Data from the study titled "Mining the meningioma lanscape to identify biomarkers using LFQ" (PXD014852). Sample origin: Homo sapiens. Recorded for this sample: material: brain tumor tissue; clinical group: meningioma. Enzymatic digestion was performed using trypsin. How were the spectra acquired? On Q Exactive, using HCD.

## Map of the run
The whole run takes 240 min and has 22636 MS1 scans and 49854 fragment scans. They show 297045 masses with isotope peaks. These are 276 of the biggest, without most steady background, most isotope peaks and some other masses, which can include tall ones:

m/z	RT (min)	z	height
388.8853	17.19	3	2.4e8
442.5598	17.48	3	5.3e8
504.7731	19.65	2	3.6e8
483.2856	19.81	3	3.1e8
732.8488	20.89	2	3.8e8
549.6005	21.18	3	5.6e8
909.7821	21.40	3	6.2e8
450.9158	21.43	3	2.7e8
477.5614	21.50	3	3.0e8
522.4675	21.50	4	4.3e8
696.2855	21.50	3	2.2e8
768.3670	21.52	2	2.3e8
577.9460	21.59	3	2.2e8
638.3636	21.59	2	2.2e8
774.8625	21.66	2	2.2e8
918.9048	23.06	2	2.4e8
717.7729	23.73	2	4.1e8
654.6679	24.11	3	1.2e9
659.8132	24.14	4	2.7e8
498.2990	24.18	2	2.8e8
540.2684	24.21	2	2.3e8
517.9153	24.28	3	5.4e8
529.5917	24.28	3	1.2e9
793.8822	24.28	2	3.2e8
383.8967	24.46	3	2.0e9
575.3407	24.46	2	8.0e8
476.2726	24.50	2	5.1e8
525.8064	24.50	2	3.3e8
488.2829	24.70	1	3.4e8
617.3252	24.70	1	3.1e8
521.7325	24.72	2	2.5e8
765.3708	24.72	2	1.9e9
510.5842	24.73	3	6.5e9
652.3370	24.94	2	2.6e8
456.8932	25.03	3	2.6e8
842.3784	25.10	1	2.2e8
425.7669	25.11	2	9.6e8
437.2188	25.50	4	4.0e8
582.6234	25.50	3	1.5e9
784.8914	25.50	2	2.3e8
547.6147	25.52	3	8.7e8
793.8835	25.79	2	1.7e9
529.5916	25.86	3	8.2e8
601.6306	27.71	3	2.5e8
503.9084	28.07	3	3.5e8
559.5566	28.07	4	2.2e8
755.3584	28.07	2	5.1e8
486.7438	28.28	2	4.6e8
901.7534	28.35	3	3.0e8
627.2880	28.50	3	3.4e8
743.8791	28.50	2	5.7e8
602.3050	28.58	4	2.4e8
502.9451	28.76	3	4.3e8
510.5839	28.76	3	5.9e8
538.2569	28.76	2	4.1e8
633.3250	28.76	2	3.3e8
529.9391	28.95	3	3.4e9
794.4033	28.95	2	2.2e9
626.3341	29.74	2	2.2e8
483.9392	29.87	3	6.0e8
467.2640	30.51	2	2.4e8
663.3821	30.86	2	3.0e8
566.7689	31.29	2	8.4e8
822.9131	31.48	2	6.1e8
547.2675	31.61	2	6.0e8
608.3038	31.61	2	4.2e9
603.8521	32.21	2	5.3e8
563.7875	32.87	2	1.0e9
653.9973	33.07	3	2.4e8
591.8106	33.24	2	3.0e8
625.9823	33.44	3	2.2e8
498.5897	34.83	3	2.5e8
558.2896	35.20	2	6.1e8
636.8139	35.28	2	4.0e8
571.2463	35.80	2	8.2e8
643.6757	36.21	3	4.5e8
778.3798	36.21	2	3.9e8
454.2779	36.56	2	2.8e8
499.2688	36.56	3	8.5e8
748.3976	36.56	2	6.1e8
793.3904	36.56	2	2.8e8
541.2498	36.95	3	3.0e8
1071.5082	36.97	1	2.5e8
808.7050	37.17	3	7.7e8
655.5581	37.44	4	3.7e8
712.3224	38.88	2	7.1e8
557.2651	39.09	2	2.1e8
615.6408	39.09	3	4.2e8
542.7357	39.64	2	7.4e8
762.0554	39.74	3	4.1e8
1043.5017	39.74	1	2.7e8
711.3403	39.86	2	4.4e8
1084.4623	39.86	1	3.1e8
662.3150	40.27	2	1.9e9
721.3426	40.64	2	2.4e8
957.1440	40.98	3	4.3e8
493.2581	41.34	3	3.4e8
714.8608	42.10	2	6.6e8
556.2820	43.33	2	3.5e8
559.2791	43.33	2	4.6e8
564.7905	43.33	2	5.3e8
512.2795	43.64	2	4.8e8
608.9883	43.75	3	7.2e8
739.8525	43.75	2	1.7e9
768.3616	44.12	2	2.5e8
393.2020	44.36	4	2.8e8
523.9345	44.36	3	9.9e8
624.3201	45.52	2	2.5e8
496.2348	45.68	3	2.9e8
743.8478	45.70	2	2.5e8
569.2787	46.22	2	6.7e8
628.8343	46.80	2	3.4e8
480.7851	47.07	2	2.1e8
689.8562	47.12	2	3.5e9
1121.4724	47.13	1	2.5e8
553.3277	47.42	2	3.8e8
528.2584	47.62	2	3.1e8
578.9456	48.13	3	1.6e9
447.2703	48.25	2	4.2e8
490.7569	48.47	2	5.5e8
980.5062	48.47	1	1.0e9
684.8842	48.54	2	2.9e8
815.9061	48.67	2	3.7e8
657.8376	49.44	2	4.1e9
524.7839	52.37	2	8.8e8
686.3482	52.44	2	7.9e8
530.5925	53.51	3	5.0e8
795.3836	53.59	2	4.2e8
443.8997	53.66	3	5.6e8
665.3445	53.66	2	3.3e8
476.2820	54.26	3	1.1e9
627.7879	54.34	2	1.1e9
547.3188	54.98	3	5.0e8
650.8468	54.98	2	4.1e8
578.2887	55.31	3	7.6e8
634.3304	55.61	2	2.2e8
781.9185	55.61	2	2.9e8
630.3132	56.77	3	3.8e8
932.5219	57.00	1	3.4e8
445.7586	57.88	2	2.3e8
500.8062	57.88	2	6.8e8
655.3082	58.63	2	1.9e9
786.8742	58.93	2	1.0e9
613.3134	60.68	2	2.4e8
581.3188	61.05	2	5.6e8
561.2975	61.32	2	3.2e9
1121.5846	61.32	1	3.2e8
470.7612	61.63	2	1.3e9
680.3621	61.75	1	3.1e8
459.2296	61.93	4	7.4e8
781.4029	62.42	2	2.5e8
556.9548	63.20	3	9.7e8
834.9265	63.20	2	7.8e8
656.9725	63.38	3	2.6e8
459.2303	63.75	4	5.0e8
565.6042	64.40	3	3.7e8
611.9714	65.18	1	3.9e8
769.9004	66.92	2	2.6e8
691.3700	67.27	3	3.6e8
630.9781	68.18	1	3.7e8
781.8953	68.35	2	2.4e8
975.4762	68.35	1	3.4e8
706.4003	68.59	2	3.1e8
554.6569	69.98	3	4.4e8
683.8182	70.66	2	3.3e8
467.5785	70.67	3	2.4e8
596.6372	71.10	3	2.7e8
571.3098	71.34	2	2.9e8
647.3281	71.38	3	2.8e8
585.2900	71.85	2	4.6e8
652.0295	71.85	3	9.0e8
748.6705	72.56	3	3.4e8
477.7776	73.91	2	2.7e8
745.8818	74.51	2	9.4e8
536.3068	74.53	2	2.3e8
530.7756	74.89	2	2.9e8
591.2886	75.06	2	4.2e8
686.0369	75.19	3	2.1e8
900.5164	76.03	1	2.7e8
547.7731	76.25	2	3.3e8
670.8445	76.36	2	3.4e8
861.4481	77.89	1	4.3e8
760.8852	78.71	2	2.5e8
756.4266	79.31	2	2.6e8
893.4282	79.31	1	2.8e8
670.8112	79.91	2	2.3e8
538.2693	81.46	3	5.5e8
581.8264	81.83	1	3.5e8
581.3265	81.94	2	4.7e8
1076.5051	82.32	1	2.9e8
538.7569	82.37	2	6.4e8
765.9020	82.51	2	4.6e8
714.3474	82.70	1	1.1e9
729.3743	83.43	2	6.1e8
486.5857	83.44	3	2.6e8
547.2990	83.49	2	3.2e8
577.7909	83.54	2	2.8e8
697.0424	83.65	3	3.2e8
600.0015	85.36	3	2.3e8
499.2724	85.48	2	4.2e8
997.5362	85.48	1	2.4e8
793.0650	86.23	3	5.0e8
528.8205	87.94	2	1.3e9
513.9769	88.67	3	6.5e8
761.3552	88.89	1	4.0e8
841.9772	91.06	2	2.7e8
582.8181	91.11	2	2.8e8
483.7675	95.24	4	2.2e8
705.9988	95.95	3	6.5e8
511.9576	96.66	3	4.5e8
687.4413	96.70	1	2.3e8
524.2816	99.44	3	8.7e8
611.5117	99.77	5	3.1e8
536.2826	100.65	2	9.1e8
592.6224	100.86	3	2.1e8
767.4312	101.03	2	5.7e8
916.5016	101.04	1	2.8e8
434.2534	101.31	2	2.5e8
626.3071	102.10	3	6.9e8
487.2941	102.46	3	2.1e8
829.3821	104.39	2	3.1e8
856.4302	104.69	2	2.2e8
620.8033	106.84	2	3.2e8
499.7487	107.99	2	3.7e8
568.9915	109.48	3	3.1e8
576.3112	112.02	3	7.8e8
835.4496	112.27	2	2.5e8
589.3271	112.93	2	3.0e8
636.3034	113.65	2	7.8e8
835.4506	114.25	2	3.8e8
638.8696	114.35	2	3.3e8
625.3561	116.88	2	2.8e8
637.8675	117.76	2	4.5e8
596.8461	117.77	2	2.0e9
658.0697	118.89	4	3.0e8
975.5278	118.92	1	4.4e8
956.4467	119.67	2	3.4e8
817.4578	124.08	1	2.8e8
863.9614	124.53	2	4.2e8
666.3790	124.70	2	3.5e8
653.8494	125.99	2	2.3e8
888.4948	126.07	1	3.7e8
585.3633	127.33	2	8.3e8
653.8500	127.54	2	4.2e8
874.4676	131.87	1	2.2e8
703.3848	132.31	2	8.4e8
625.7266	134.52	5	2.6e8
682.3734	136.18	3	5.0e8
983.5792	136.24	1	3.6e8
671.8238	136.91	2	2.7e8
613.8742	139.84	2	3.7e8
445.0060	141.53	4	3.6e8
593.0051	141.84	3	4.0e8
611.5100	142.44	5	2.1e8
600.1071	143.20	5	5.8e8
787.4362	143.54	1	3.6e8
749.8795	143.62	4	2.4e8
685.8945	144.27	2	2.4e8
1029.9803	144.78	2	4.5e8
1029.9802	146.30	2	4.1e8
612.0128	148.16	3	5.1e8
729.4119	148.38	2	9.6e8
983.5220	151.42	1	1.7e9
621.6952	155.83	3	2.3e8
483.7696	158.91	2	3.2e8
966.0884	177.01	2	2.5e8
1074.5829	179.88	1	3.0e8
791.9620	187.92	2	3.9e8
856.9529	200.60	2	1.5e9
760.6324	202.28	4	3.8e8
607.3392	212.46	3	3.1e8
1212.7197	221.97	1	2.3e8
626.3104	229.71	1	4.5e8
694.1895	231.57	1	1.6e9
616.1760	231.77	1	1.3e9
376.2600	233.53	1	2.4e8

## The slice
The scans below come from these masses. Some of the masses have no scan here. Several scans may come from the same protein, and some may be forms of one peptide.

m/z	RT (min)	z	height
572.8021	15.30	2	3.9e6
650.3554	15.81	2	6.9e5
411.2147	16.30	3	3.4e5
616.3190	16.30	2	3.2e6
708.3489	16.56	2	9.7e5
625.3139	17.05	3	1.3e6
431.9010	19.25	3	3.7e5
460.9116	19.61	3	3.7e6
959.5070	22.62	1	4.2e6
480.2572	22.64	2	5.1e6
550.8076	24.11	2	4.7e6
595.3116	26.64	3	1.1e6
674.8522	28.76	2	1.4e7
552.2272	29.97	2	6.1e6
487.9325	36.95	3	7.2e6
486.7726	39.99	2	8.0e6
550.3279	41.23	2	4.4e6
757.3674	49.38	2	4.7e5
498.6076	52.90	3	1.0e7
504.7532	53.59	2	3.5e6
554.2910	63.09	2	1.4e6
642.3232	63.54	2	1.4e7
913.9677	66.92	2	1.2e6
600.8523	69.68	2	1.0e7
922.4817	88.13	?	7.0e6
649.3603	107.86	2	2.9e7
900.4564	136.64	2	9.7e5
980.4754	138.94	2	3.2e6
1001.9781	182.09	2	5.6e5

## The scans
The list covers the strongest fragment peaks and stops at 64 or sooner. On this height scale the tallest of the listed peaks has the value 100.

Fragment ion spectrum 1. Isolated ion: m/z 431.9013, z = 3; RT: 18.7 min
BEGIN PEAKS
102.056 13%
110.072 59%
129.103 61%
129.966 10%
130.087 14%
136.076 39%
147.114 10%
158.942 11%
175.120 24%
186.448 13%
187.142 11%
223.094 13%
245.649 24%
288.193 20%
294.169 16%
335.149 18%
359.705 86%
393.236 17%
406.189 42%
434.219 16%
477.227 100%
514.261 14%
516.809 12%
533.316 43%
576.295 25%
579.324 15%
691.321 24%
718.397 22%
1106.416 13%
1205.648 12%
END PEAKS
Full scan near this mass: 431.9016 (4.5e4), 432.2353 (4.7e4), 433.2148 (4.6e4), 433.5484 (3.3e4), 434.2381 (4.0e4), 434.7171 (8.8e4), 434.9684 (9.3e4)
Identified fragments:
* 175.120 = y1
* 406.189 = y3
* 477.227 = y4
* 576.295 = y5
* 691.321 = y6
* 294.169 = b2
* 393.236 = b3
* 245.649 = b4 2+
* 718.397 = b6
* 359.705 = b6 2+
* 110.072 = H immonium
Rank 1: HRVPLDVAC(+57.02)AR
Confidence: 0.99
Lower-ranked matches: n/a

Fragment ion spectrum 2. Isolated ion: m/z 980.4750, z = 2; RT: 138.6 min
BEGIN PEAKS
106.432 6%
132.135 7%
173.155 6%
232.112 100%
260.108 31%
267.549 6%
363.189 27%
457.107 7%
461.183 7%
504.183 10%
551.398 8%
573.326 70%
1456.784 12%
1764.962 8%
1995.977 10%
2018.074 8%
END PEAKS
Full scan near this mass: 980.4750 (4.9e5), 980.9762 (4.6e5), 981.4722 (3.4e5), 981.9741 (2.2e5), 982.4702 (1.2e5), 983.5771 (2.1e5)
Identified fragments:
* 363.189 = y3
* 573.326 = y5
* 1456.784 = y13
* 260.108 = b2
* 504.183 = b4
* 232.112 = a2
Rank 1: C(+57.02)VEDPETGLC(+57.02)LLPLTDK
Confidence: 0.90
Lower-ranked matches: n/a

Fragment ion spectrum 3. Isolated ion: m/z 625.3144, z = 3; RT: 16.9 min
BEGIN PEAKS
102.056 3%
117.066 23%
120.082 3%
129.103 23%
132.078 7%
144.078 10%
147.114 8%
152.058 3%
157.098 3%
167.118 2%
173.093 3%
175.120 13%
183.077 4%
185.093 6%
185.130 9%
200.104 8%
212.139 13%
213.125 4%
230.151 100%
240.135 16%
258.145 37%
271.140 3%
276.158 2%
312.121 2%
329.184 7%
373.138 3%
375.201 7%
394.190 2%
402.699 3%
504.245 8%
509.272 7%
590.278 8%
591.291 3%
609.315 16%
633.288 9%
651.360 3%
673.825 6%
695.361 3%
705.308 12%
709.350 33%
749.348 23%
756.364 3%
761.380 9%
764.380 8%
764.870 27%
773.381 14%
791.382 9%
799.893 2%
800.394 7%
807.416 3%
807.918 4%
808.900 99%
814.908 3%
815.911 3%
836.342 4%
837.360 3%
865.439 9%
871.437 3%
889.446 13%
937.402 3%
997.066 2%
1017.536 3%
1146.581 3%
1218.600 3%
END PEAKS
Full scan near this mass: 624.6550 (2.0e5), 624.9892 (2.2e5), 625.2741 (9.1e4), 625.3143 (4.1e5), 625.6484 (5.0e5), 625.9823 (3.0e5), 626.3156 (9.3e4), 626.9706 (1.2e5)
Identified fragments:
* 175.120 = y1
* 375.201 = y3
* 504.245 = y4
* 633.288 = y5
* 761.380 = y6
* 889.446 = y7
* 1017.536 = y8
* 509.272 = y8 2+
* 1146.581 = y9
* 609.315 = y10 2+
* 673.825 = y11 2+
* 709.350 = y12 2+
* 773.381 = y13 2+
* 808.900 = y14 2+
* 865.439 = y15 2+
* 258.145 = b2
* 329.184 = b3
* 871.437 = y7-H2O
* 764.380 = y13-H2O 2+
* 764.870 = y13-NH3 2+
* 799.893 = y14-H2O 2+
* 800.394 = y14-NH3 2+
* 240.135 = b2-H2O
* 117.066 = a1
* 230.151 = a2
* 185.130 = int. LA
* 200.104 = int. AQ
* 271.140 = int. AQA
* 102.056 = E immonium
Rank 1: (+57.02)-SLAQAEAEKQKEEAER
Confidence: 0.90
Lower-ranked matches: n/a

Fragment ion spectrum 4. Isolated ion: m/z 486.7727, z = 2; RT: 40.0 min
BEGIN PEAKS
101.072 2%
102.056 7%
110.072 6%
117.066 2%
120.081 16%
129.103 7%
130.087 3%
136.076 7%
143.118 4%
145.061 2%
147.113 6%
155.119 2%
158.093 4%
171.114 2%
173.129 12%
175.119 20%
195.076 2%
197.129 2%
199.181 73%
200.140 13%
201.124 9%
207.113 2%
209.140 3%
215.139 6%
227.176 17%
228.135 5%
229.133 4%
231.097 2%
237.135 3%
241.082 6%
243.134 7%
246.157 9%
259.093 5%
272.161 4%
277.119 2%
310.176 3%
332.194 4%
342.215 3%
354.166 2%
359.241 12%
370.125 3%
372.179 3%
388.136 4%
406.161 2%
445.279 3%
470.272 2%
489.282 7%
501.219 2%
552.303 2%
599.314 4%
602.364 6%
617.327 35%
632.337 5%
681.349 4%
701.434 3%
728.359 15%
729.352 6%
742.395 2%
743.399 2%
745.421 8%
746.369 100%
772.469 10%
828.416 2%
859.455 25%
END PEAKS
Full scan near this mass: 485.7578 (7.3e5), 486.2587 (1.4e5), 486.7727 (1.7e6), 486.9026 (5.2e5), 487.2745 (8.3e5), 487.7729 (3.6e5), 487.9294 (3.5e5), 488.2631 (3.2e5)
Identified fragments:
* 175.119 = y1
* 246.157 = y2
* 359.241 = y3
* 617.327 = y5
* 746.369 = y6
* 859.455 = y7
* 227.176 = b2
* 158.093 = y1-NH3
* 229.133 = y2-NH3
* 342.215 = y3-NH3
* 470.272 = y4-H2O
* 599.314 = y5-H2O
* 728.359 = y6-H2O
* 199.181 = a2
* 215.139 = int. LE-CO
* 231.097 = int. EE-CO
* 241.082 = int. EE-H2O
* 243.134 = int. LE
* 259.093 = int. EE
* 354.166 = int. LEE-H2O
* 370.125 = int. EEE-H2O
* 372.179 = int. LEE
* 388.136 = int. EEE
* 501.219 = int. LEEE
* 102.056 = E immonium
Rank 1: LLEEELAR
Confidence: 0.99
Lower-ranked matches: n/a

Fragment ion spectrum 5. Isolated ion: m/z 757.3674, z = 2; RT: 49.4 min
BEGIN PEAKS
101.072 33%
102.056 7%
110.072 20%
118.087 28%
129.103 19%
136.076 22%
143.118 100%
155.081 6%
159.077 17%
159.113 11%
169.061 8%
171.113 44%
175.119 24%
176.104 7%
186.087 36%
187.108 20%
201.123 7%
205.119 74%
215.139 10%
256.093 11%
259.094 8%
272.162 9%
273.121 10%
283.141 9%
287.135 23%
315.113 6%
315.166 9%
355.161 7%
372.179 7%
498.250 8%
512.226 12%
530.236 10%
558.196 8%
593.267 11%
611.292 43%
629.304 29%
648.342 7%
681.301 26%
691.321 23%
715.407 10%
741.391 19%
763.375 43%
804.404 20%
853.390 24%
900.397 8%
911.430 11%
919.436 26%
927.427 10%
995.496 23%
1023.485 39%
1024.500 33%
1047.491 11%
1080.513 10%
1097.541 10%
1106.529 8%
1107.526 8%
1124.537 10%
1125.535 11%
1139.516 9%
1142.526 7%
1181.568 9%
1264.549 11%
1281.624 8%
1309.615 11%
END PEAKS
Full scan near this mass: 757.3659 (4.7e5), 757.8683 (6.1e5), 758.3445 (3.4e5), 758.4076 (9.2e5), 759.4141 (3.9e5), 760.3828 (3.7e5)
Identified fragments:
* 118.087 = y1
* 205.119 = y2
* 171.113 = b2
* 272.162 = b3
* 648.342 = b6
* 763.375 = b7
* 1023.485 = b9
* 1124.537 = b10
* 1181.568 = b11
* 1309.615 = b12
* 187.108 = y2-H2O
* 315.166 = y3-H2O
* 1106.529 = b10-H2O
* 1107.526 = b10-NH3
* 143.118 = a2
* 995.496 = a9
* 1281.624 = a12
* 273.121 = int. GQS
* 287.135 = int. TGQ
* 101.072 = Q immonium
* 136.076 = Y immonium
* 1125.535 = b10 13C
Rank 1: AVTGYRDPYTGQSV
Confidence: 0.99
Lower-ranked matches: n/a

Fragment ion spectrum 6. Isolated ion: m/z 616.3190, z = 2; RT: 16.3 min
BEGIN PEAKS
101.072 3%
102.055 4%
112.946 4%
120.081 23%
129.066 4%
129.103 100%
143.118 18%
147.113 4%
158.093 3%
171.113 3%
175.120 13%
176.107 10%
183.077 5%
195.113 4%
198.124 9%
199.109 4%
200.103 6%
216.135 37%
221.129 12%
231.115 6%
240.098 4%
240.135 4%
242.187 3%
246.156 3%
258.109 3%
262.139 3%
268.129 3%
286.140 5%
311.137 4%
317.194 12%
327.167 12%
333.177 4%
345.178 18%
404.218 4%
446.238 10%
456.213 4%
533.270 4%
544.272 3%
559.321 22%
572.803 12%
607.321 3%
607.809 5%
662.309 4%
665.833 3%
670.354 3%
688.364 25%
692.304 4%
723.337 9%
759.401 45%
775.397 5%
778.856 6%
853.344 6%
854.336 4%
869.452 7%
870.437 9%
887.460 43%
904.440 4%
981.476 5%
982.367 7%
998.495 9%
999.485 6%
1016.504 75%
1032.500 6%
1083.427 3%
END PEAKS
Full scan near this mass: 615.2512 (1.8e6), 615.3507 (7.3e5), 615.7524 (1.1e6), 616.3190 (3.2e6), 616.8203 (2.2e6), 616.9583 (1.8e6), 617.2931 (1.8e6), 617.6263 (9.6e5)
Identified fragments:
* 175.120 = y1
* 246.156 = y2
* 317.194 = y3
* 446.238 = y4
* 559.321 = y5
* 688.364 = y6
* 759.401 = y7
* 887.460 = y8
* 1016.504 = y9
* 572.803 = y10 2+
* 216.135 = b2
* 345.178 = b3
* 544.272 = b5
* 158.093 = y1-NH3
* 670.354 = y6-H2O
* 869.452 = y8-H2O
* 870.437 = y8-NH3
* 998.495 = y9-H2O
* 999.485 = y9-NH3
* 198.124 = b2-H2O
* 199.109 = b2-NH3
* 327.167 = b3-H2O
* 456.213 = b4-NH3
* 607.809 = p-NH3 2+
* 200.103 = int. QA
* 240.098 = int. EQ-H2O
* 258.109 = int. EQ
* 101.072 = Q immonium
* 102.055 = E immonium
Rank 1: SKEQAELEAAR
Confidence: 0.99
Lower-ranked matches: n/a

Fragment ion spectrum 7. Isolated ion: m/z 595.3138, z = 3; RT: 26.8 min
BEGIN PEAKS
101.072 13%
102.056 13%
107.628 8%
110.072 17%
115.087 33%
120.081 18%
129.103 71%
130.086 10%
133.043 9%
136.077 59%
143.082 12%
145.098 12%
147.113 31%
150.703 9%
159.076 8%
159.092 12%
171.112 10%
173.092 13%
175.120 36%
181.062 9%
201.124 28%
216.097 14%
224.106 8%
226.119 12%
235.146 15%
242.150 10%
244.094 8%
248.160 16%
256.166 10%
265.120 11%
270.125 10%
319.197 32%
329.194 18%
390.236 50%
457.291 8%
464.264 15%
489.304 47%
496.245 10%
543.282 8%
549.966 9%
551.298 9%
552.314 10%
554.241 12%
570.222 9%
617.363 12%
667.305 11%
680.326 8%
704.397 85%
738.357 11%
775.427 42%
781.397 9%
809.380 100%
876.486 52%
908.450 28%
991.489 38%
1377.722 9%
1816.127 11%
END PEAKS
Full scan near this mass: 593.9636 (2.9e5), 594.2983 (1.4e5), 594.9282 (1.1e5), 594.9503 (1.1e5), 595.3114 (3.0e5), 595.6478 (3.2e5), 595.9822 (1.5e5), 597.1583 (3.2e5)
Identified fragments:
* 147.113 = y1
* 248.160 = y2
* 319.197 = y3
* 390.236 = y4
* 489.304 = y5
* 617.363 = y6
* 704.397 = y7
* 775.427 = y8
* 876.486 = y9
* 143.082 = b2
* 256.166 = b3
* 464.264 = b5
* 551.298 = b6
* 809.380 = b8
* 908.450 = b9
* 129.103 = y1-H2O
* 130.086 = y1-NH3
* 991.489 = b10-H2O
* 496.245 = b10-H2O 2+
* 115.087 = a2
* 145.098 = int. TA-CO
* 159.076 = int. AS
* 171.112 = int. VA
* 173.092 = int. TA
* 201.124 = int. VT
* 216.097 = int. SQ
* 242.150 = int. VAA
* 101.072 = Q immonium
* 102.056 = E immonium
* 110.072 = H immonium
Rank 1: AALAHSEEVTASQVAATK
Confidence: 0.99
Lower-ranked matches: n/a

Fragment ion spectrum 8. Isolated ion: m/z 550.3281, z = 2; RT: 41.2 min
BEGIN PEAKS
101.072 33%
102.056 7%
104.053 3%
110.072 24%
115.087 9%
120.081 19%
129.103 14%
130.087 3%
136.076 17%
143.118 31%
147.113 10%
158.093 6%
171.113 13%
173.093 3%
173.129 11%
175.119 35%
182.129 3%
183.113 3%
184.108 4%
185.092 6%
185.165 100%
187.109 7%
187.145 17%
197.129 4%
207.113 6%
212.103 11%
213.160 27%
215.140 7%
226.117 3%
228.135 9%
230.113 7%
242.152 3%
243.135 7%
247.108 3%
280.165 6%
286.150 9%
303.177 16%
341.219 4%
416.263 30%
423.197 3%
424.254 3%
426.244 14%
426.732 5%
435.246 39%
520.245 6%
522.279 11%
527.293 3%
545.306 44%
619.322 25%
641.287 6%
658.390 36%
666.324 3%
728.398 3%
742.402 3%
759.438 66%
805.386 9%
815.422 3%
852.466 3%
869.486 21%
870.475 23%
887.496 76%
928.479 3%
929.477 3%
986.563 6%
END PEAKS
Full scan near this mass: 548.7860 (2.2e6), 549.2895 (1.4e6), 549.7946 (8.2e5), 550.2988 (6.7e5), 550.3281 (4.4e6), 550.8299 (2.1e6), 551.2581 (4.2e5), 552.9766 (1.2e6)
Identified fragments:
* 175.119 = y1
* 303.177 = y2
* 416.263 = y3
* 545.306 = y4
* 658.390 = y5
* 759.438 = y6
* 887.496 = y7
* 986.563 = y8
* 213.160 = b2
* 341.219 = b3
* 158.093 = y1-NH3
* 286.150 = y2-NH3
* 527.293 = y4-H2O
* 869.486 = y7-H2O
* 870.475 = y7-NH3
* 435.246 = y7-H2O 2+
* 424.254 = b4-H2O
* 185.165 = a2
* 187.145 = int. TL-CO
* 197.129 = int. TL-H2O
* 212.103 = int. QT-H2O
* 215.140 = int. TL
* 228.135 = int. VQ
* 230.113 = int. QT
* 242.152 = int. IQ
* 243.135 = int. LE
* 101.072 = Q immonium
* 102.056 = E immonium
Rank 1: LVQTLEIQR
Confidence: 0.99
Lower-ranked matches: n/a

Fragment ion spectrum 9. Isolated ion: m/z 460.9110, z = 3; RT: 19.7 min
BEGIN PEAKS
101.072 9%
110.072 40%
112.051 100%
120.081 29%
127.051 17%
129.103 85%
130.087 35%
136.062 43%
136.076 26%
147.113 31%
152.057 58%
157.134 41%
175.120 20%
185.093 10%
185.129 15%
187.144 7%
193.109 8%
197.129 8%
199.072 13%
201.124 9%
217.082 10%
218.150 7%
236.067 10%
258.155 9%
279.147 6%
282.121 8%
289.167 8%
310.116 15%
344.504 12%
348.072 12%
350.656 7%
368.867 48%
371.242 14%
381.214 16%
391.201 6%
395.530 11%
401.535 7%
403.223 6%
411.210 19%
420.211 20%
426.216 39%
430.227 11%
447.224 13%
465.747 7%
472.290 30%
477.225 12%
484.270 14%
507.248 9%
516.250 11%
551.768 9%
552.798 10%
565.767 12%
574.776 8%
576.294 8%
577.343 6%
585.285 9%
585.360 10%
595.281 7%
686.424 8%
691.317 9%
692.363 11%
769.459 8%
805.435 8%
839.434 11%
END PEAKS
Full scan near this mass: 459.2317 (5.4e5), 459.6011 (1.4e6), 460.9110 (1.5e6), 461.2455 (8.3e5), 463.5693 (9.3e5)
Compared with scan 1, this peptide measures about 87.03 Da heavier. Shared peaks include that scan's y1, y4, y5 and y6. Shifted by that mass, divided by the ion's charge: that scan's b4 2+ to 289.167 (b5 2+ here), b6 to 805.435 (b7 here), b6 2+ to 403.223 (b7 2+ here).
Identified fragments:
* 175.120 = y1
* 477.225 = y4
* 576.294 = y5
* 691.317 = y6
* 289.167 = b5 2+
* 805.435 = b7
* 403.223 = b7 2+
* 110.072 = H immonium
Rank 1: SHRVPLDVAC(+57.02)AR
Confidence: 0.90
Lower-ranked matches: n/a

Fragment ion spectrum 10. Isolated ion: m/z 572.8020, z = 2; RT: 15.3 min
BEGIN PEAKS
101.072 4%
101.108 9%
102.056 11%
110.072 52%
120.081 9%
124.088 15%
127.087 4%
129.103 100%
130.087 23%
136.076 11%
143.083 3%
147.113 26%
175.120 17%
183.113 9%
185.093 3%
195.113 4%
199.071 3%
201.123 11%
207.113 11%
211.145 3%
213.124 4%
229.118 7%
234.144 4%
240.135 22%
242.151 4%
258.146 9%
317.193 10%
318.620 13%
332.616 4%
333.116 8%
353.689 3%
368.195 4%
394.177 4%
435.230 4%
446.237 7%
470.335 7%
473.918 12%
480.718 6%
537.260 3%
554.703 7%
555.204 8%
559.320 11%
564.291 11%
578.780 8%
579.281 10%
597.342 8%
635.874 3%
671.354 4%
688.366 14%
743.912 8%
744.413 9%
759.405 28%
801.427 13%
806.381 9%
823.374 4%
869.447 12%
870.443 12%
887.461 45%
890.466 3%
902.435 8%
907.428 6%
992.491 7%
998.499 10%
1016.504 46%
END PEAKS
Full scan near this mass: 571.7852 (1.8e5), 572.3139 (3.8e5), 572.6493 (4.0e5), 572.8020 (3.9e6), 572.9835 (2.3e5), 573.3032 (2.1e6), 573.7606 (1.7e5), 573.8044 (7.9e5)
Relative to scan 6, the neutral mass is about 87.03 Da lighter. The peaks in common include that scan's y1, y3, y4, y5, y6, y7, y8 and y9. Shifted by that mass: scan 6's b3 to 258.146 (b2 here).
Identified fragments:
* 175.120 = y1
* 317.193 = y3
* 446.237 = y4
* 559.320 = y5
* 688.366 = y6
* 759.405 = y7
* 887.461 = y8
* 1016.504 = y9
* 258.146 = b2
* 869.447 = y8-H2O
* 870.443 = y8-NH3
* 435.230 = y8-H2O 2+
* 998.499 = y9-H2O
* 240.135 = b2-H2O
* 368.195 = b3-H2O
* 101.108 = a1
* 564.291 = p-NH3 2+
* 101.072 = Q immonium
* 102.056 = E immonium
Rank 1: KEQAELEAAR
Confidence: 0.99
Lower-ranked matches: n/a

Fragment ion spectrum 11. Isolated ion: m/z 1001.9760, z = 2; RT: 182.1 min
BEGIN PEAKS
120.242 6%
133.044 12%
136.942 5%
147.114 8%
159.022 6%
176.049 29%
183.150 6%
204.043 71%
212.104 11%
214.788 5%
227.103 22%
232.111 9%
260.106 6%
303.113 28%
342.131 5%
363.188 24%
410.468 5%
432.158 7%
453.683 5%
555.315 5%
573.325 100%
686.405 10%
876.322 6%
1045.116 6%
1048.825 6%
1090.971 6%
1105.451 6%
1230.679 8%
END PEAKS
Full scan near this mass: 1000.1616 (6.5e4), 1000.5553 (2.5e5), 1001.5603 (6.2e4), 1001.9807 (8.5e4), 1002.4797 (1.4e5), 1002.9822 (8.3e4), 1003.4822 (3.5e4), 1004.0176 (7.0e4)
Compared with scan 2, the neutral mass is about 43.00 Da heavier. The peaks in common include that scan's y3 and y5. Shifted by that mass: scan 2's b2 to 303.113.
Identified fragments:
* 147.114 = y1
* 363.188 = y3
* 573.325 = y5
* 686.405 = y6
* 1230.679 = y11
* 204.043 = b1
* 303.113 = b2
* 432.158 = b3
* 555.315 = y5-H2O
* 176.049 = a1
* 227.103 = int. PE
* 342.131 = int. EDP
* 133.044 = C(cam) immonium
Rank 1: (+43.01)-C(+57.02)VEDPETGLC(+57.02)LLPLTDK
Confidence: 0.90
Lower-ranked matches: n/a

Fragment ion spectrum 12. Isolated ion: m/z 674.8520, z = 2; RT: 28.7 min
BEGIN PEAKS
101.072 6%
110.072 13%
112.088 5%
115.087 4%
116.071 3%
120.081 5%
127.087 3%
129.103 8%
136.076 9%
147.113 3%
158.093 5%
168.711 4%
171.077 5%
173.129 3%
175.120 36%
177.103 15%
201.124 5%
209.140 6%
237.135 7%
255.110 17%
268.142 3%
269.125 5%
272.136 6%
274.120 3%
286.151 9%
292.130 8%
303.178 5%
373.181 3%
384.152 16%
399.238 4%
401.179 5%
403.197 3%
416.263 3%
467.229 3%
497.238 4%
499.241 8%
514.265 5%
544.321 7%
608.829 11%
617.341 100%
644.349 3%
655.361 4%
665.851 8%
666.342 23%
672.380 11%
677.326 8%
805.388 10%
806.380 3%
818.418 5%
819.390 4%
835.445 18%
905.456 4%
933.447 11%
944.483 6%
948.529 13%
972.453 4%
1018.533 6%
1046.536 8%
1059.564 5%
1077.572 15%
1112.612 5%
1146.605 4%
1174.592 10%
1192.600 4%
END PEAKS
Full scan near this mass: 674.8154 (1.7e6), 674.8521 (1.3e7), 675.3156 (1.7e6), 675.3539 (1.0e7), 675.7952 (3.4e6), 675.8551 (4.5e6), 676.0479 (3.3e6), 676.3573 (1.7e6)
Identified fragments:
* 175.120 = y1
* 303.178 = y2
* 416.263 = y3
* 544.321 = y4
* 672.380 = y5
* 835.445 = y6
* 948.529 = y7
* 1077.572 = y8
* 617.341 = y9 2+
* 272.136 = b2
* 401.179 = b3
* 514.265 = b4
* 677.326 = b5
* 805.388 = b6
* 403.197 = b6 2+
* 933.447 = b7
* 467.229 = b7 2+
* 1046.536 = b8
* 1174.592 = b9
* 158.093 = y1-NH3
* 286.151 = y2-NH3
* 399.238 = y3-NH3
* 655.361 = y5-NH3
* 818.418 = y6-NH3
* 1059.564 = y8-H2O
* 608.829 = y9-NH3 2+
* 255.110 = b2-NH3
* 384.152 = b3-NH3
* 497.238 = b4-NH3
* 373.181 = a3
* 905.456 = a7
* 1018.533 = a8
* 665.851 = p-H2O 2+
* 666.342 = p-NH3 2+
* 292.130 = int. YQ
* 101.072 = Q immonium
* 112.088 = R-NH3 immonium
* 136.076 = Y immonium
Rank 1: DRELYQQLQR
Confidence: 0.99
Lower-ranked matches: n/a

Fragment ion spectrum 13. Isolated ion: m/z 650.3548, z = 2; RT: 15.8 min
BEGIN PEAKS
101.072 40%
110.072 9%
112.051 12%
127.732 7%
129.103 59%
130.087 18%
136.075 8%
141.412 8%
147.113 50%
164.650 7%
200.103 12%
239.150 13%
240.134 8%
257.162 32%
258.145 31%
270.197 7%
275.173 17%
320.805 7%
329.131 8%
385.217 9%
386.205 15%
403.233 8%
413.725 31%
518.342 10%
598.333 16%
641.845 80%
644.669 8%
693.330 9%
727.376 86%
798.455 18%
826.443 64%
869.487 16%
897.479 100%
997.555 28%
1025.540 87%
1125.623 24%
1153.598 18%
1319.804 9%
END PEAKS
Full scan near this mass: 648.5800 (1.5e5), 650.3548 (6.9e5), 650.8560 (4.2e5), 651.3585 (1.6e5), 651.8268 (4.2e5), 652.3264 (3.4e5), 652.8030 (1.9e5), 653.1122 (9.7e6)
Identified fragments:
* 147.113 = y1
* 275.173 = y2
* 403.233 = y3
* 270.197 = b2
* 598.333 = b5
* 727.376 = b6
* 826.443 = b7
* 413.725 = b7 2+
* 897.479 = b8
* 1025.540 = b9
* 1153.598 = b10
* 129.103 = y1-H2O
* 130.087 = y1-NH3
* 257.162 = y2-H2O
* 258.145 = y2-NH3
* 386.205 = y3-NH3
* 798.455 = a7
* 869.487 = a8
* 641.845 = p-NH3 2+
* 200.103 = int. QA
* 101.072 = Q immonium
Rank 1: RLQAEEVAQQK
Confidence: 0.99
Lower-ranked matches: n/a

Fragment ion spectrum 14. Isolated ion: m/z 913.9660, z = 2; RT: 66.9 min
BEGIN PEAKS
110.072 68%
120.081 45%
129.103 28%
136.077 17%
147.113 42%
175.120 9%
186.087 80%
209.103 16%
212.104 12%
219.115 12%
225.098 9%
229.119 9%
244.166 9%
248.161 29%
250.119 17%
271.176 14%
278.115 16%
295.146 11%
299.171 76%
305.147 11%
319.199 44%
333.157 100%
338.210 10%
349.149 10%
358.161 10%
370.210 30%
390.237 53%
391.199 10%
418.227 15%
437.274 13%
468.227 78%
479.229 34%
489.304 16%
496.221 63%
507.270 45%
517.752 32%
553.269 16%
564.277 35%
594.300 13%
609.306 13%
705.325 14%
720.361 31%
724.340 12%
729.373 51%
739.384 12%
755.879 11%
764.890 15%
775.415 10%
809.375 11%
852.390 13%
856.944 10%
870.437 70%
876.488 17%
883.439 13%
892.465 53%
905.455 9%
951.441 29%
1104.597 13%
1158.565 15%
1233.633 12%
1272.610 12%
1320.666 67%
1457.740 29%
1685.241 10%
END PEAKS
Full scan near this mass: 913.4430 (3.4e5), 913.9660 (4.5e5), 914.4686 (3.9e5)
Relative to scan 7, this peptide measures about 43.00 Da heavier. Recurring here: that scan's y1, y2, y3, y4, y5 and y9. Moved by the same mass: that scan's b3 to 299.171, b5 to 507.270, b6 to 594.300, b8 to 852.390, b9 to 951.441.
Identified fragments:
* 147.113 = y1
* 248.161 = y2
* 319.199 = y3
* 390.237 = y4
* 489.304 = y5
* 876.488 = y9
* 1104.597 = y11
* 1233.633 = y12
* 1320.666 = y13
* 1457.740 = y14
* 729.373 = y14 2+
* 764.890 = y15 2+
* 856.944 = y17 2+
* 186.087 = b2
* 299.171 = b3
* 370.210 = b4
* 507.270 = b5
* 594.300 = b6
* 852.390 = b8
* 951.441 = b9
* 129.103 = y1-H2O
* 720.361 = y14-H2O 2+
* 755.879 = y15-H2O 2+
* 705.325 = b7-H2O
* 517.752 = b10-H2O 2+
* 553.269 = b11-H2O 2+
* 271.176 = a3
* 905.455 = p-NH3 2+
* 209.103 = int. AH
* 225.098 = int. HS
* 229.119 = int. EV
* 358.161 = int. EEV
* 110.072 = H immonium
Rank 1: (+43.01)-AALAHSEEVTASQVAATK
Confidence: 0.85
Lower-ranked matches: something unlisted (confidence 0.15)

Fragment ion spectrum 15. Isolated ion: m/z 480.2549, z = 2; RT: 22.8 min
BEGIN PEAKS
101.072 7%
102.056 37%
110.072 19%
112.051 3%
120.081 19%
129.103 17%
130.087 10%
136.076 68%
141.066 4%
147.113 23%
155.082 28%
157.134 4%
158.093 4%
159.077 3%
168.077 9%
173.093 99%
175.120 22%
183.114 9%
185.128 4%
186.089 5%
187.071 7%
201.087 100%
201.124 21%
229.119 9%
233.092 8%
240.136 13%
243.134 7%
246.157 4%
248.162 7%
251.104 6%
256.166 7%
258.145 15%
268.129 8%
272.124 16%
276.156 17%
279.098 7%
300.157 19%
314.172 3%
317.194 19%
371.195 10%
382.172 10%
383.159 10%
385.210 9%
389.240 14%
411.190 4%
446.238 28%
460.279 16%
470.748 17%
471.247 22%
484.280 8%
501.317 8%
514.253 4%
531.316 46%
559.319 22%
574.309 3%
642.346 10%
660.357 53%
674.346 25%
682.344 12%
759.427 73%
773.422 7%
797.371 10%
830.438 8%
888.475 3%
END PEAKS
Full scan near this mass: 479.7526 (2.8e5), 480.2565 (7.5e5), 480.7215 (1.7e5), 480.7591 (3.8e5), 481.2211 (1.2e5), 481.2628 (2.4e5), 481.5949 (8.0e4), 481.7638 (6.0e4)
Identified fragments:
* 147.113 = y1
* 276.156 = y2
* 389.240 = y3
* 460.279 = y4
* 531.316 = y5
* 660.357 = y6
* 759.427 = y7
* 888.475 = y8
* 201.087 = b2
* 300.157 = b3
* 129.103 = y1-H2O
* 130.087 = y1-NH3
* 258.145 = y2-H2O
* 642.346 = y6-H2O
* 411.190 = b4-H2O
* 173.093 = a2
* 471.247 = p-H2O 2+
* 157.134 = int. AL-CO
* 185.128 = int. AL
* 201.124 = int. EV-CO
* 229.119 = int. EV
* 243.134 = int. LE
* 256.166 = int. AAL
* 272.124 = int. EAA
* 314.172 = int. ALE
* 371.195 = int. VEAA
* 385.210 = int. EAAL
* 102.056 = E immonium
Rank 1: AEVEAALEK
Confidence: 0.99
Lower-ranked matches: n/a

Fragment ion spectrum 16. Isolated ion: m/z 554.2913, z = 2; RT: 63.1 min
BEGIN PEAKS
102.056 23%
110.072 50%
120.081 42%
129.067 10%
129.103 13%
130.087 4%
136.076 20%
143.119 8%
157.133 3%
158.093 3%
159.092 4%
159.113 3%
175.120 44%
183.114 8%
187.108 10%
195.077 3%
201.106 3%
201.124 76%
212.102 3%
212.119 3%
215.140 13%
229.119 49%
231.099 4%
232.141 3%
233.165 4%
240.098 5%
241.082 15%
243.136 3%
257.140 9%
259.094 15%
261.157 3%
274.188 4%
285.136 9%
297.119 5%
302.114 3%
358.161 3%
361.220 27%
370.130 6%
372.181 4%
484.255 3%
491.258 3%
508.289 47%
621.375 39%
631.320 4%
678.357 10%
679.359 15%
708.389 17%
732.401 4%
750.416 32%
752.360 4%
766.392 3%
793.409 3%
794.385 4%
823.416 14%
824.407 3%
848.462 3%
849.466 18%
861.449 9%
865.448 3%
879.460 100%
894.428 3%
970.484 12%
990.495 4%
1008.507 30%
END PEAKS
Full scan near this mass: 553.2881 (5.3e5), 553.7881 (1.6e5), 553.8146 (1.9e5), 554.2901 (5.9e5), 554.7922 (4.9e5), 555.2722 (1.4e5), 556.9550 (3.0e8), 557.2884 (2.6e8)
Identified fragments:
* 175.120 = y1
* 274.188 = y2
* 361.220 = y3
* 508.289 = y4
* 621.375 = y5
* 750.416 = y6
* 879.460 = y7
* 1008.507 = y8
* 229.119 = b2
* 358.161 = b3
* 158.093 = y1-NH3
* 491.258 = y4-NH3
* 732.401 = y6-H2O
* 861.449 = y7-H2O
* 990.495 = y8-H2O
* 201.124 = a2
* 159.113 = int. SV-CO
* 187.108 = int. SV
* 215.140 = int. EL-CO
* 231.099 = int. EE-CO
* 241.082 = int. EE-H2O
* 243.136 = int. EL
* 259.094 = int. EE
* 102.056 = E immonium
* 120.081 = F immonium
Rank 1: VEEELFSVR
Confidence: 0.99
Lower-ranked matches: n/a

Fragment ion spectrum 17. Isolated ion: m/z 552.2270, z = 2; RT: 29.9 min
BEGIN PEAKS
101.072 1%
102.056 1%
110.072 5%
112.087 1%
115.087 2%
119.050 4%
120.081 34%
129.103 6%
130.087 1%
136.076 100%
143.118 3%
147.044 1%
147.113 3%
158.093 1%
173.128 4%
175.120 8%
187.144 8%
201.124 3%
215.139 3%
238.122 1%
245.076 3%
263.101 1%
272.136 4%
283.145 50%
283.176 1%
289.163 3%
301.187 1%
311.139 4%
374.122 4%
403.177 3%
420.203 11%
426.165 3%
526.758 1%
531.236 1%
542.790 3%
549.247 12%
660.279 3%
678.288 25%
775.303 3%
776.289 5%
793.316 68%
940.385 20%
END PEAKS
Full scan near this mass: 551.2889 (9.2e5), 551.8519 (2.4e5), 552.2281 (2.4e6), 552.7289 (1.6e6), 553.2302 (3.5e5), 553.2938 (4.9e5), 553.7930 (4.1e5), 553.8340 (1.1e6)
Identified fragments:
* 175.120 = y1
* 289.163 = y2
* 420.203 = y3
* 549.247 = y4
* 678.288 = y5
* 793.316 = y6
* 940.385 = y7
* 311.139 = b2
* 426.165 = b3
* 158.093 = y1-NH3
* 272.136 = y2-NH3
* 403.177 = y3-NH3
* 531.236 = y4-H2O
* 660.279 = y5-H2O
* 775.303 = y6-H2O
* 776.289 = y6-NH3
* 283.145 = a2
* 245.076 = int. DE
* 263.101 = int. FD
* 374.122 = int. DEE
* 102.056 = E immonium
* 112.087 = R-NH3 immonium
* 120.081 = F immonium
* 136.076 = Y immonium
Rank 1: YFDEEMNR
Confidence: 0.99
Lower-ranked matches: n/a

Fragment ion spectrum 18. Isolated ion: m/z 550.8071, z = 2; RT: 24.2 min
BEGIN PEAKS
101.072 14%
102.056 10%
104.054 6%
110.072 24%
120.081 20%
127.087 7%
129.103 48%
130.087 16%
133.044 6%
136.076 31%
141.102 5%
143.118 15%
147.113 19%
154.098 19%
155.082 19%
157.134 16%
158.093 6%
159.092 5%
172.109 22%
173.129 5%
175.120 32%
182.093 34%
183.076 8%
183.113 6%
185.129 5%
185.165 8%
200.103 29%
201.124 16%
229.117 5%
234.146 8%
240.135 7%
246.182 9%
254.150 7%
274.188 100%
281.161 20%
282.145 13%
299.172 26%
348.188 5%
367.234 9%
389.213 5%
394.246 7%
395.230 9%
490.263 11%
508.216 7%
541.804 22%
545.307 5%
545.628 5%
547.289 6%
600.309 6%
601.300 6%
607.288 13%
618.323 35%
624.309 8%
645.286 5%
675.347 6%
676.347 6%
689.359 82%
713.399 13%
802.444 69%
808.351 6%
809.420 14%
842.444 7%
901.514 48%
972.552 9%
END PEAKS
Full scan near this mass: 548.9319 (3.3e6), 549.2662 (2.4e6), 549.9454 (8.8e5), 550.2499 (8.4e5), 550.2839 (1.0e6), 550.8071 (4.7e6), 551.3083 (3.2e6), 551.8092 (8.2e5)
Identified fragments:
* 175.120 = y1
* 274.188 = y2
* 389.213 = y3
* 490.263 = y4
* 618.323 = y5
* 689.359 = y6
* 802.444 = y7
* 901.514 = y8
* 972.552 = y9
* 200.103 = b2
* 299.172 = b3
* 158.093 = y1-NH3
* 600.309 = y5-H2O
* 601.300 = y5-NH3
* 182.093 = b2-H2O
* 183.076 = b2-NH3
* 281.161 = b3-H2O
* 282.145 = b3-NH3
* 394.246 = b4-H2O
* 395.230 = b4-NH3
* 809.420 = b8-H2O
* 101.072 = a1
* 172.109 = a2
* 541.804 = p-H2O 2+
* 157.134 = int. LA-CO
* 185.129 = int. LA
Rank 1: QAVLAQTDVR
Confidence: 0.99
Lower-ranked matches: n/a

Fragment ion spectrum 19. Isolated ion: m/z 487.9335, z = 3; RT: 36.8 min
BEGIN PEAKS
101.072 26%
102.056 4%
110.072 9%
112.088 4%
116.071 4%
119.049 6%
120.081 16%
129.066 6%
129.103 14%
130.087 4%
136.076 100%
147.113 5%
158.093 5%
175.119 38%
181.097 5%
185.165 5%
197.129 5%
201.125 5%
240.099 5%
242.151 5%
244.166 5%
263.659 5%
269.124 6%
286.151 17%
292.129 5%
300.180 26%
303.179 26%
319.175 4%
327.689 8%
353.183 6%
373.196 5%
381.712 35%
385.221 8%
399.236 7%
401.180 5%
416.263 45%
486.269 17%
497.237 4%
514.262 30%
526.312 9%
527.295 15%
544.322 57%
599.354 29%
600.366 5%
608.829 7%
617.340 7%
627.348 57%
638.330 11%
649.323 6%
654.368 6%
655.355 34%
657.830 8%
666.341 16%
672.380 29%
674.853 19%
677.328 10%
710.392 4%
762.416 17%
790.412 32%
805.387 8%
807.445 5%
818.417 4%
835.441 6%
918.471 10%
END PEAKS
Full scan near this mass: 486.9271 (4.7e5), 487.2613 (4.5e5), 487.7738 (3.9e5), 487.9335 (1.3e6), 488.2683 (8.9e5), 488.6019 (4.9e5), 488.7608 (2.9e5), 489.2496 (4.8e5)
Relative to scan 12, this peptide measures about 113.09 Da heavier. Recurring here: scan 12's y1, y2, y3, y4, y5, y6 and y9 2+. Shifted by that mass: scan 12's b2 to 385.221 (b3 here), b3 to 514.262 (b4 here), b4 to 627.348 (b5 here), b5 to 790.412 (b6 here), b6 to 918.471 (b7 here).
Identified fragments:
* 175.119 = y1
* 303.179 = y2
* 416.263 = y3
* 544.322 = y4
* 672.380 = y5
* 835.441 = y6
* 617.340 = y9 2+
* 674.853 = y10 2+
* 385.221 = b3
* 514.262 = b4
* 627.348 = b5
* 790.412 = b6
* 918.471 = b7
* 158.093 = y1-NH3
* 286.151 = y2-NH3
* 399.236 = y3-NH3
* 526.312 = y4-H2O
* 527.295 = y4-NH3
* 655.355 = y5-NH3
* 818.417 = y6-NH3
* 608.829 = y9-NH3 2+
* 666.341 = y10-NH3 2+
* 497.237 = b4-NH3
* 201.125 = a2
* 486.269 = a4
* 599.354 = a5
* 762.416 = a6
* 242.151 = int. QL
* 292.129 = int. YQ
* 401.180 = int. DRE
* 101.072 = Q immonium
* 102.056 = E immonium
* 112.088 = R-NH3 immonium
* 136.076 = Y immonium
Rank 1: IDRELYQQLQR
Confidence: 0.99
Lower-ranked matches: n/a

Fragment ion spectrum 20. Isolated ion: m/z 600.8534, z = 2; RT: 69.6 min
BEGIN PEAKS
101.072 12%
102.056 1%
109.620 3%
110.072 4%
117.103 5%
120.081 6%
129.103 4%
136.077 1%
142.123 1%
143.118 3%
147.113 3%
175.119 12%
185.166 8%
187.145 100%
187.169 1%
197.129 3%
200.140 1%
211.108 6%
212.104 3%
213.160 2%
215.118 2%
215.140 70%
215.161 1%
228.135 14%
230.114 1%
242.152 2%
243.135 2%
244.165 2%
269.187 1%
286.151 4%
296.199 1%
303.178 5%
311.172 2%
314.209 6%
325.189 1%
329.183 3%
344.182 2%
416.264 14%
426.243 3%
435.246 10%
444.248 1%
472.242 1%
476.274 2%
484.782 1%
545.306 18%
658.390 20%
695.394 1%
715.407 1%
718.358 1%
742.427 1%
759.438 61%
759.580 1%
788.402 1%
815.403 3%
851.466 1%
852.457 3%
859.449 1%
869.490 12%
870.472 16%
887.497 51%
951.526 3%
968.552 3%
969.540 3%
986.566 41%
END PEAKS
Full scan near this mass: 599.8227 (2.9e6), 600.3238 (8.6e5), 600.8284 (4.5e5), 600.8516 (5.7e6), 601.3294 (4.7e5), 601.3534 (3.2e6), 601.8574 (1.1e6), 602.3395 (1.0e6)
Against scan 8, this peptide measures about 101.05 Da heavier. The peaks in common include scan 8's y1, y2, y3, y4, y5, y6, y7 and y8. Moved by the same mass: scan 8's b2 to 314.209 (b3 here).
Identified fragments:
* 175.119 = y1
* 303.178 = y2
* 416.264 = y3
* 545.306 = y4
* 658.390 = y5
* 759.438 = y6
* 887.497 = y7
* 444.248 = y7 2+
* 986.566 = y8
* 215.140 = b2
* 314.209 = b3
* 286.151 = y2-NH3
* 869.490 = y7-H2O
* 870.472 = y7-NH3
* 435.246 = y7-H2O 2+
* 968.552 = y8-H2O
* 969.540 = y8-NH3
* 484.782 = y8-H2O 2+
* 197.129 = b2-H2O
* 296.199 = b3-H2O
* 187.145 = a2
* 185.166 = int. LV-CO
* 200.140 = int. VQ-CO
* 212.104 = int. QT-H2O
* 213.160 = int. LV
* 228.135 = int. VQ
* 230.114 = int. QT
* 242.152 = int. IQ
* 243.135 = int. LE
* 311.172 = int. VQT-H2O
* 329.183 = int. VQT
* 344.182 = int. TLE
* 472.242 = int. QTLE
* 101.072 = Q immonium
* 102.056 = E immonium
Rank 1: TLVQTLEIQR
Confidence: 0.99
Lower-ranked matches: n/a

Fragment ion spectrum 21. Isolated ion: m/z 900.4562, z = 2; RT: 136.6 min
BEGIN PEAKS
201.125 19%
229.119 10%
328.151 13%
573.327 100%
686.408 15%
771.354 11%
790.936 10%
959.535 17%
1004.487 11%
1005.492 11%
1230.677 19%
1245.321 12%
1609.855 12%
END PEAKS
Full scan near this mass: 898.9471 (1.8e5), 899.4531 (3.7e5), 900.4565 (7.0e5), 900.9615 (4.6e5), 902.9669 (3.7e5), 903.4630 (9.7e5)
Compared with scan 11, this peptide measures about 203.04 Da lighter. Recurring here: that scan's y5, y6 and y11. Moved by the same mass: scan 11's b3 to 229.119 (b2 here).
Identified fragments:
* 573.327 = y5
* 686.408 = y6
* 959.535 = y8
* 1230.677 = y11
* 229.119 = b2
* 201.125 = a2
* 328.151 = int. PET
Rank 1: VEDPETGLC(+57.02)LLPLTDK
Confidence: 0.90
Lower-ranked matches: n/a

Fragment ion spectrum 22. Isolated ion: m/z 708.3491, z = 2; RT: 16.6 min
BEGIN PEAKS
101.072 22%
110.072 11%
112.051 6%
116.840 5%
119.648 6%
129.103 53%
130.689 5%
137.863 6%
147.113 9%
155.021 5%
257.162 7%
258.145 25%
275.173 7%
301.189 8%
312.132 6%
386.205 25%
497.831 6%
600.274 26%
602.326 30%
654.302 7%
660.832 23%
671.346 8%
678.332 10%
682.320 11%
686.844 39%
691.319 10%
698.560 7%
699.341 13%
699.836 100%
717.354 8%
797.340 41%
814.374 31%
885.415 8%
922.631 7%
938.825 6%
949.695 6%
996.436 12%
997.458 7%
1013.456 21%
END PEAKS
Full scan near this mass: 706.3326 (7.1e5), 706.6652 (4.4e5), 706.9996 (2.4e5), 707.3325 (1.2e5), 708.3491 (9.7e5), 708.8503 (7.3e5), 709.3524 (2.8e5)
Identified fragments:
* 147.113 = y1
* 275.173 = y2
* 602.326 = y5
* 717.354 = y6
* 600.274 = b5
* 699.341 = b6
* 814.374 = b7
* 885.415 = b8
* 1013.456 = b9
* 129.103 = y1-H2O
* 257.162 = y2-H2O
* 258.145 = y2-NH3
* 386.205 = y3-NH3
* 312.132 = b2-NH3
* 682.320 = b6-NH3
* 797.340 = b7-NH3
* 996.436 = b9-NH3
* 671.346 = a6
* 699.836 = p-NH3 2+
* 101.072 = Q immonium
Rank 1: (+43.01)-REEAAVDAQQQK
Confidence: 0.75
Lower-ranked matches: something unlisted (confidence 0.25)

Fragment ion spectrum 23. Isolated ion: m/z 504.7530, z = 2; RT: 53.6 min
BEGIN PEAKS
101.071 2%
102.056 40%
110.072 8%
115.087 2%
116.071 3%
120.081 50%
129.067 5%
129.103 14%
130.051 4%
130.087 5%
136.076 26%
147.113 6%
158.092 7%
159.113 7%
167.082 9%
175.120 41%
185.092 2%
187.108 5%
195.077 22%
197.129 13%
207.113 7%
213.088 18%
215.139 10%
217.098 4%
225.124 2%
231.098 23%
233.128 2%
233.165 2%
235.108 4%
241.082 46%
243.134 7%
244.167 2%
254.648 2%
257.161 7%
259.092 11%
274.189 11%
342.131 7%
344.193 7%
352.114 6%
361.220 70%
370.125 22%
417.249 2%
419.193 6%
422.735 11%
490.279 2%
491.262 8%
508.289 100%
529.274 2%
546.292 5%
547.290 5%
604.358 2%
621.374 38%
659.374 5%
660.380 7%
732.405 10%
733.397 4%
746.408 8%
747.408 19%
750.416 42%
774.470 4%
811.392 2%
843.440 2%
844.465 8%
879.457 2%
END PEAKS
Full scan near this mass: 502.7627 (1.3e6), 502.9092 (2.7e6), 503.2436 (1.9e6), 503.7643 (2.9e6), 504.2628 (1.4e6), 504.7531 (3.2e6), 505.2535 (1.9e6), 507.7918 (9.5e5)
Compared with scan 16, this peptide measures about 99.08 Da lighter. The peaks in common include that scan's y1, y2, y3, y4, y5, y6 and y7. Shifted by that mass: that scan's b3 to 259.092 (b2 here).
Identified fragments:
* 175.120 = y1
* 274.189 = y2
* 361.220 = y3
* 508.289 = y4
* 254.648 = y4 2+
* 621.374 = y5
* 750.416 = y6
* 879.457 = y7
* 259.092 = b2
* 158.092 = y1-NH3
* 257.161 = y2-NH3
* 344.193 = y3-NH3
* 490.279 = y4-H2O
* 491.262 = y4-NH3
* 732.405 = y6-H2O
* 733.397 = y6-NH3
* 241.082 = b2-H2O
* 370.125 = b3-H2O
* 102.056 = a1
* 231.098 = a2
* 159.113 = int. SV-CO
* 187.108 = int. SV
* 207.113 = int. FS-CO
* 215.139 = int. EL-CO
* 217.098 = int. FS-H2O
* 225.124 = int. EL-H2O
* 235.108 = int. FS
* 243.134 = int. EL
* 120.081 = F immonium
Rank 1: EEELFSVR
Confidence: 0.99
Lower-ranked matches: n/a

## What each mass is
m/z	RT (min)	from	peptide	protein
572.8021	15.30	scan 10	KEQAELEAAR	PLEC
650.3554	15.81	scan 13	RLQAEEVAQQK	PLEC
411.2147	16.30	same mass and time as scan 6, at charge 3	SKEQAELEAAR	PLEC
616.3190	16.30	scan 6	SKEQAELEAAR	PLEC
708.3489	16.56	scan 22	(+43.01)-REEAAVDAQQQK (uncertain)	PLEC, if the peptide is right
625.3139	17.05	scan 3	(+57.02)-SLAQAEAEKQKEEAER	PLEC
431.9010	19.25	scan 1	HRVPLDVAC(+57.02)AR	PLEC
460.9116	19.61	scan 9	SHRVPLDVAC(+57.02)AR	PLEC
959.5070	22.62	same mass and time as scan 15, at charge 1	AEVEAALEK	PLEC
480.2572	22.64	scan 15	AEVEAALEK	PLEC
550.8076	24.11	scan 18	QAVLAQTDVR	PLEC
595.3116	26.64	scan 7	AALAHSEEVTASQVAATK	PLEC
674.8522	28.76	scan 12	DRELYQQLQR	PLEC
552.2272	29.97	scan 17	YFDEEMNR	PLEC (or a close relative)
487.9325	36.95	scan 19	IDRELYQQLQR	PLEC
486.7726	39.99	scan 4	LLEEELAR	PLEC
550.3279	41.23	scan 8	LVQTLEIQR	PLEC
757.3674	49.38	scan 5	AVTGYRDPYTGQSV	PLEC
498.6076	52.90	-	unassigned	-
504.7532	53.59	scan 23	EEELFSVR	PLEC
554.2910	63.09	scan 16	VEEELFSVR	PLEC
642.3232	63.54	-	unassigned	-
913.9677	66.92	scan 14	(+43.01)-AALAHSEEVTASQVAATK	PLEC
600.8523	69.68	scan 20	TLVQTLEIQR	PLEC
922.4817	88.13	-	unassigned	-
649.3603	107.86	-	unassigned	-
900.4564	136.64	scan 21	VEDPETGLC(+57.02)LLPLTDK	PLEC
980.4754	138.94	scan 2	C(+57.02)VEDPETGLC(+57.02)LLPLTDK	PLEC
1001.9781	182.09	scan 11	(+43.01)-C(+57.02)VEDPETGLC(+57.02)LLPLTDK	PLEC

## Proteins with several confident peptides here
- Scans 1, 2, 3, 4, 5, 6, 7, 8, 9, 10, 11, 12, 13, 14, 15, 16, 17, 18, 19, 20, 21 and 23: 20 peptides of Plectin (PLEC, Q15149). These scans cover residues 1326-1335, 1500-1508, 1782-1808, 1868-1875, 2098-2108, 2363-2371, 2566-2575, 2744-2761, 2971-2978, 3008-3024, 3129-3139, 3238-3251 and 3286-3297 of its 4684 residues. 1 of the peptides could also come from a close relative. Scan 22 may belong here too.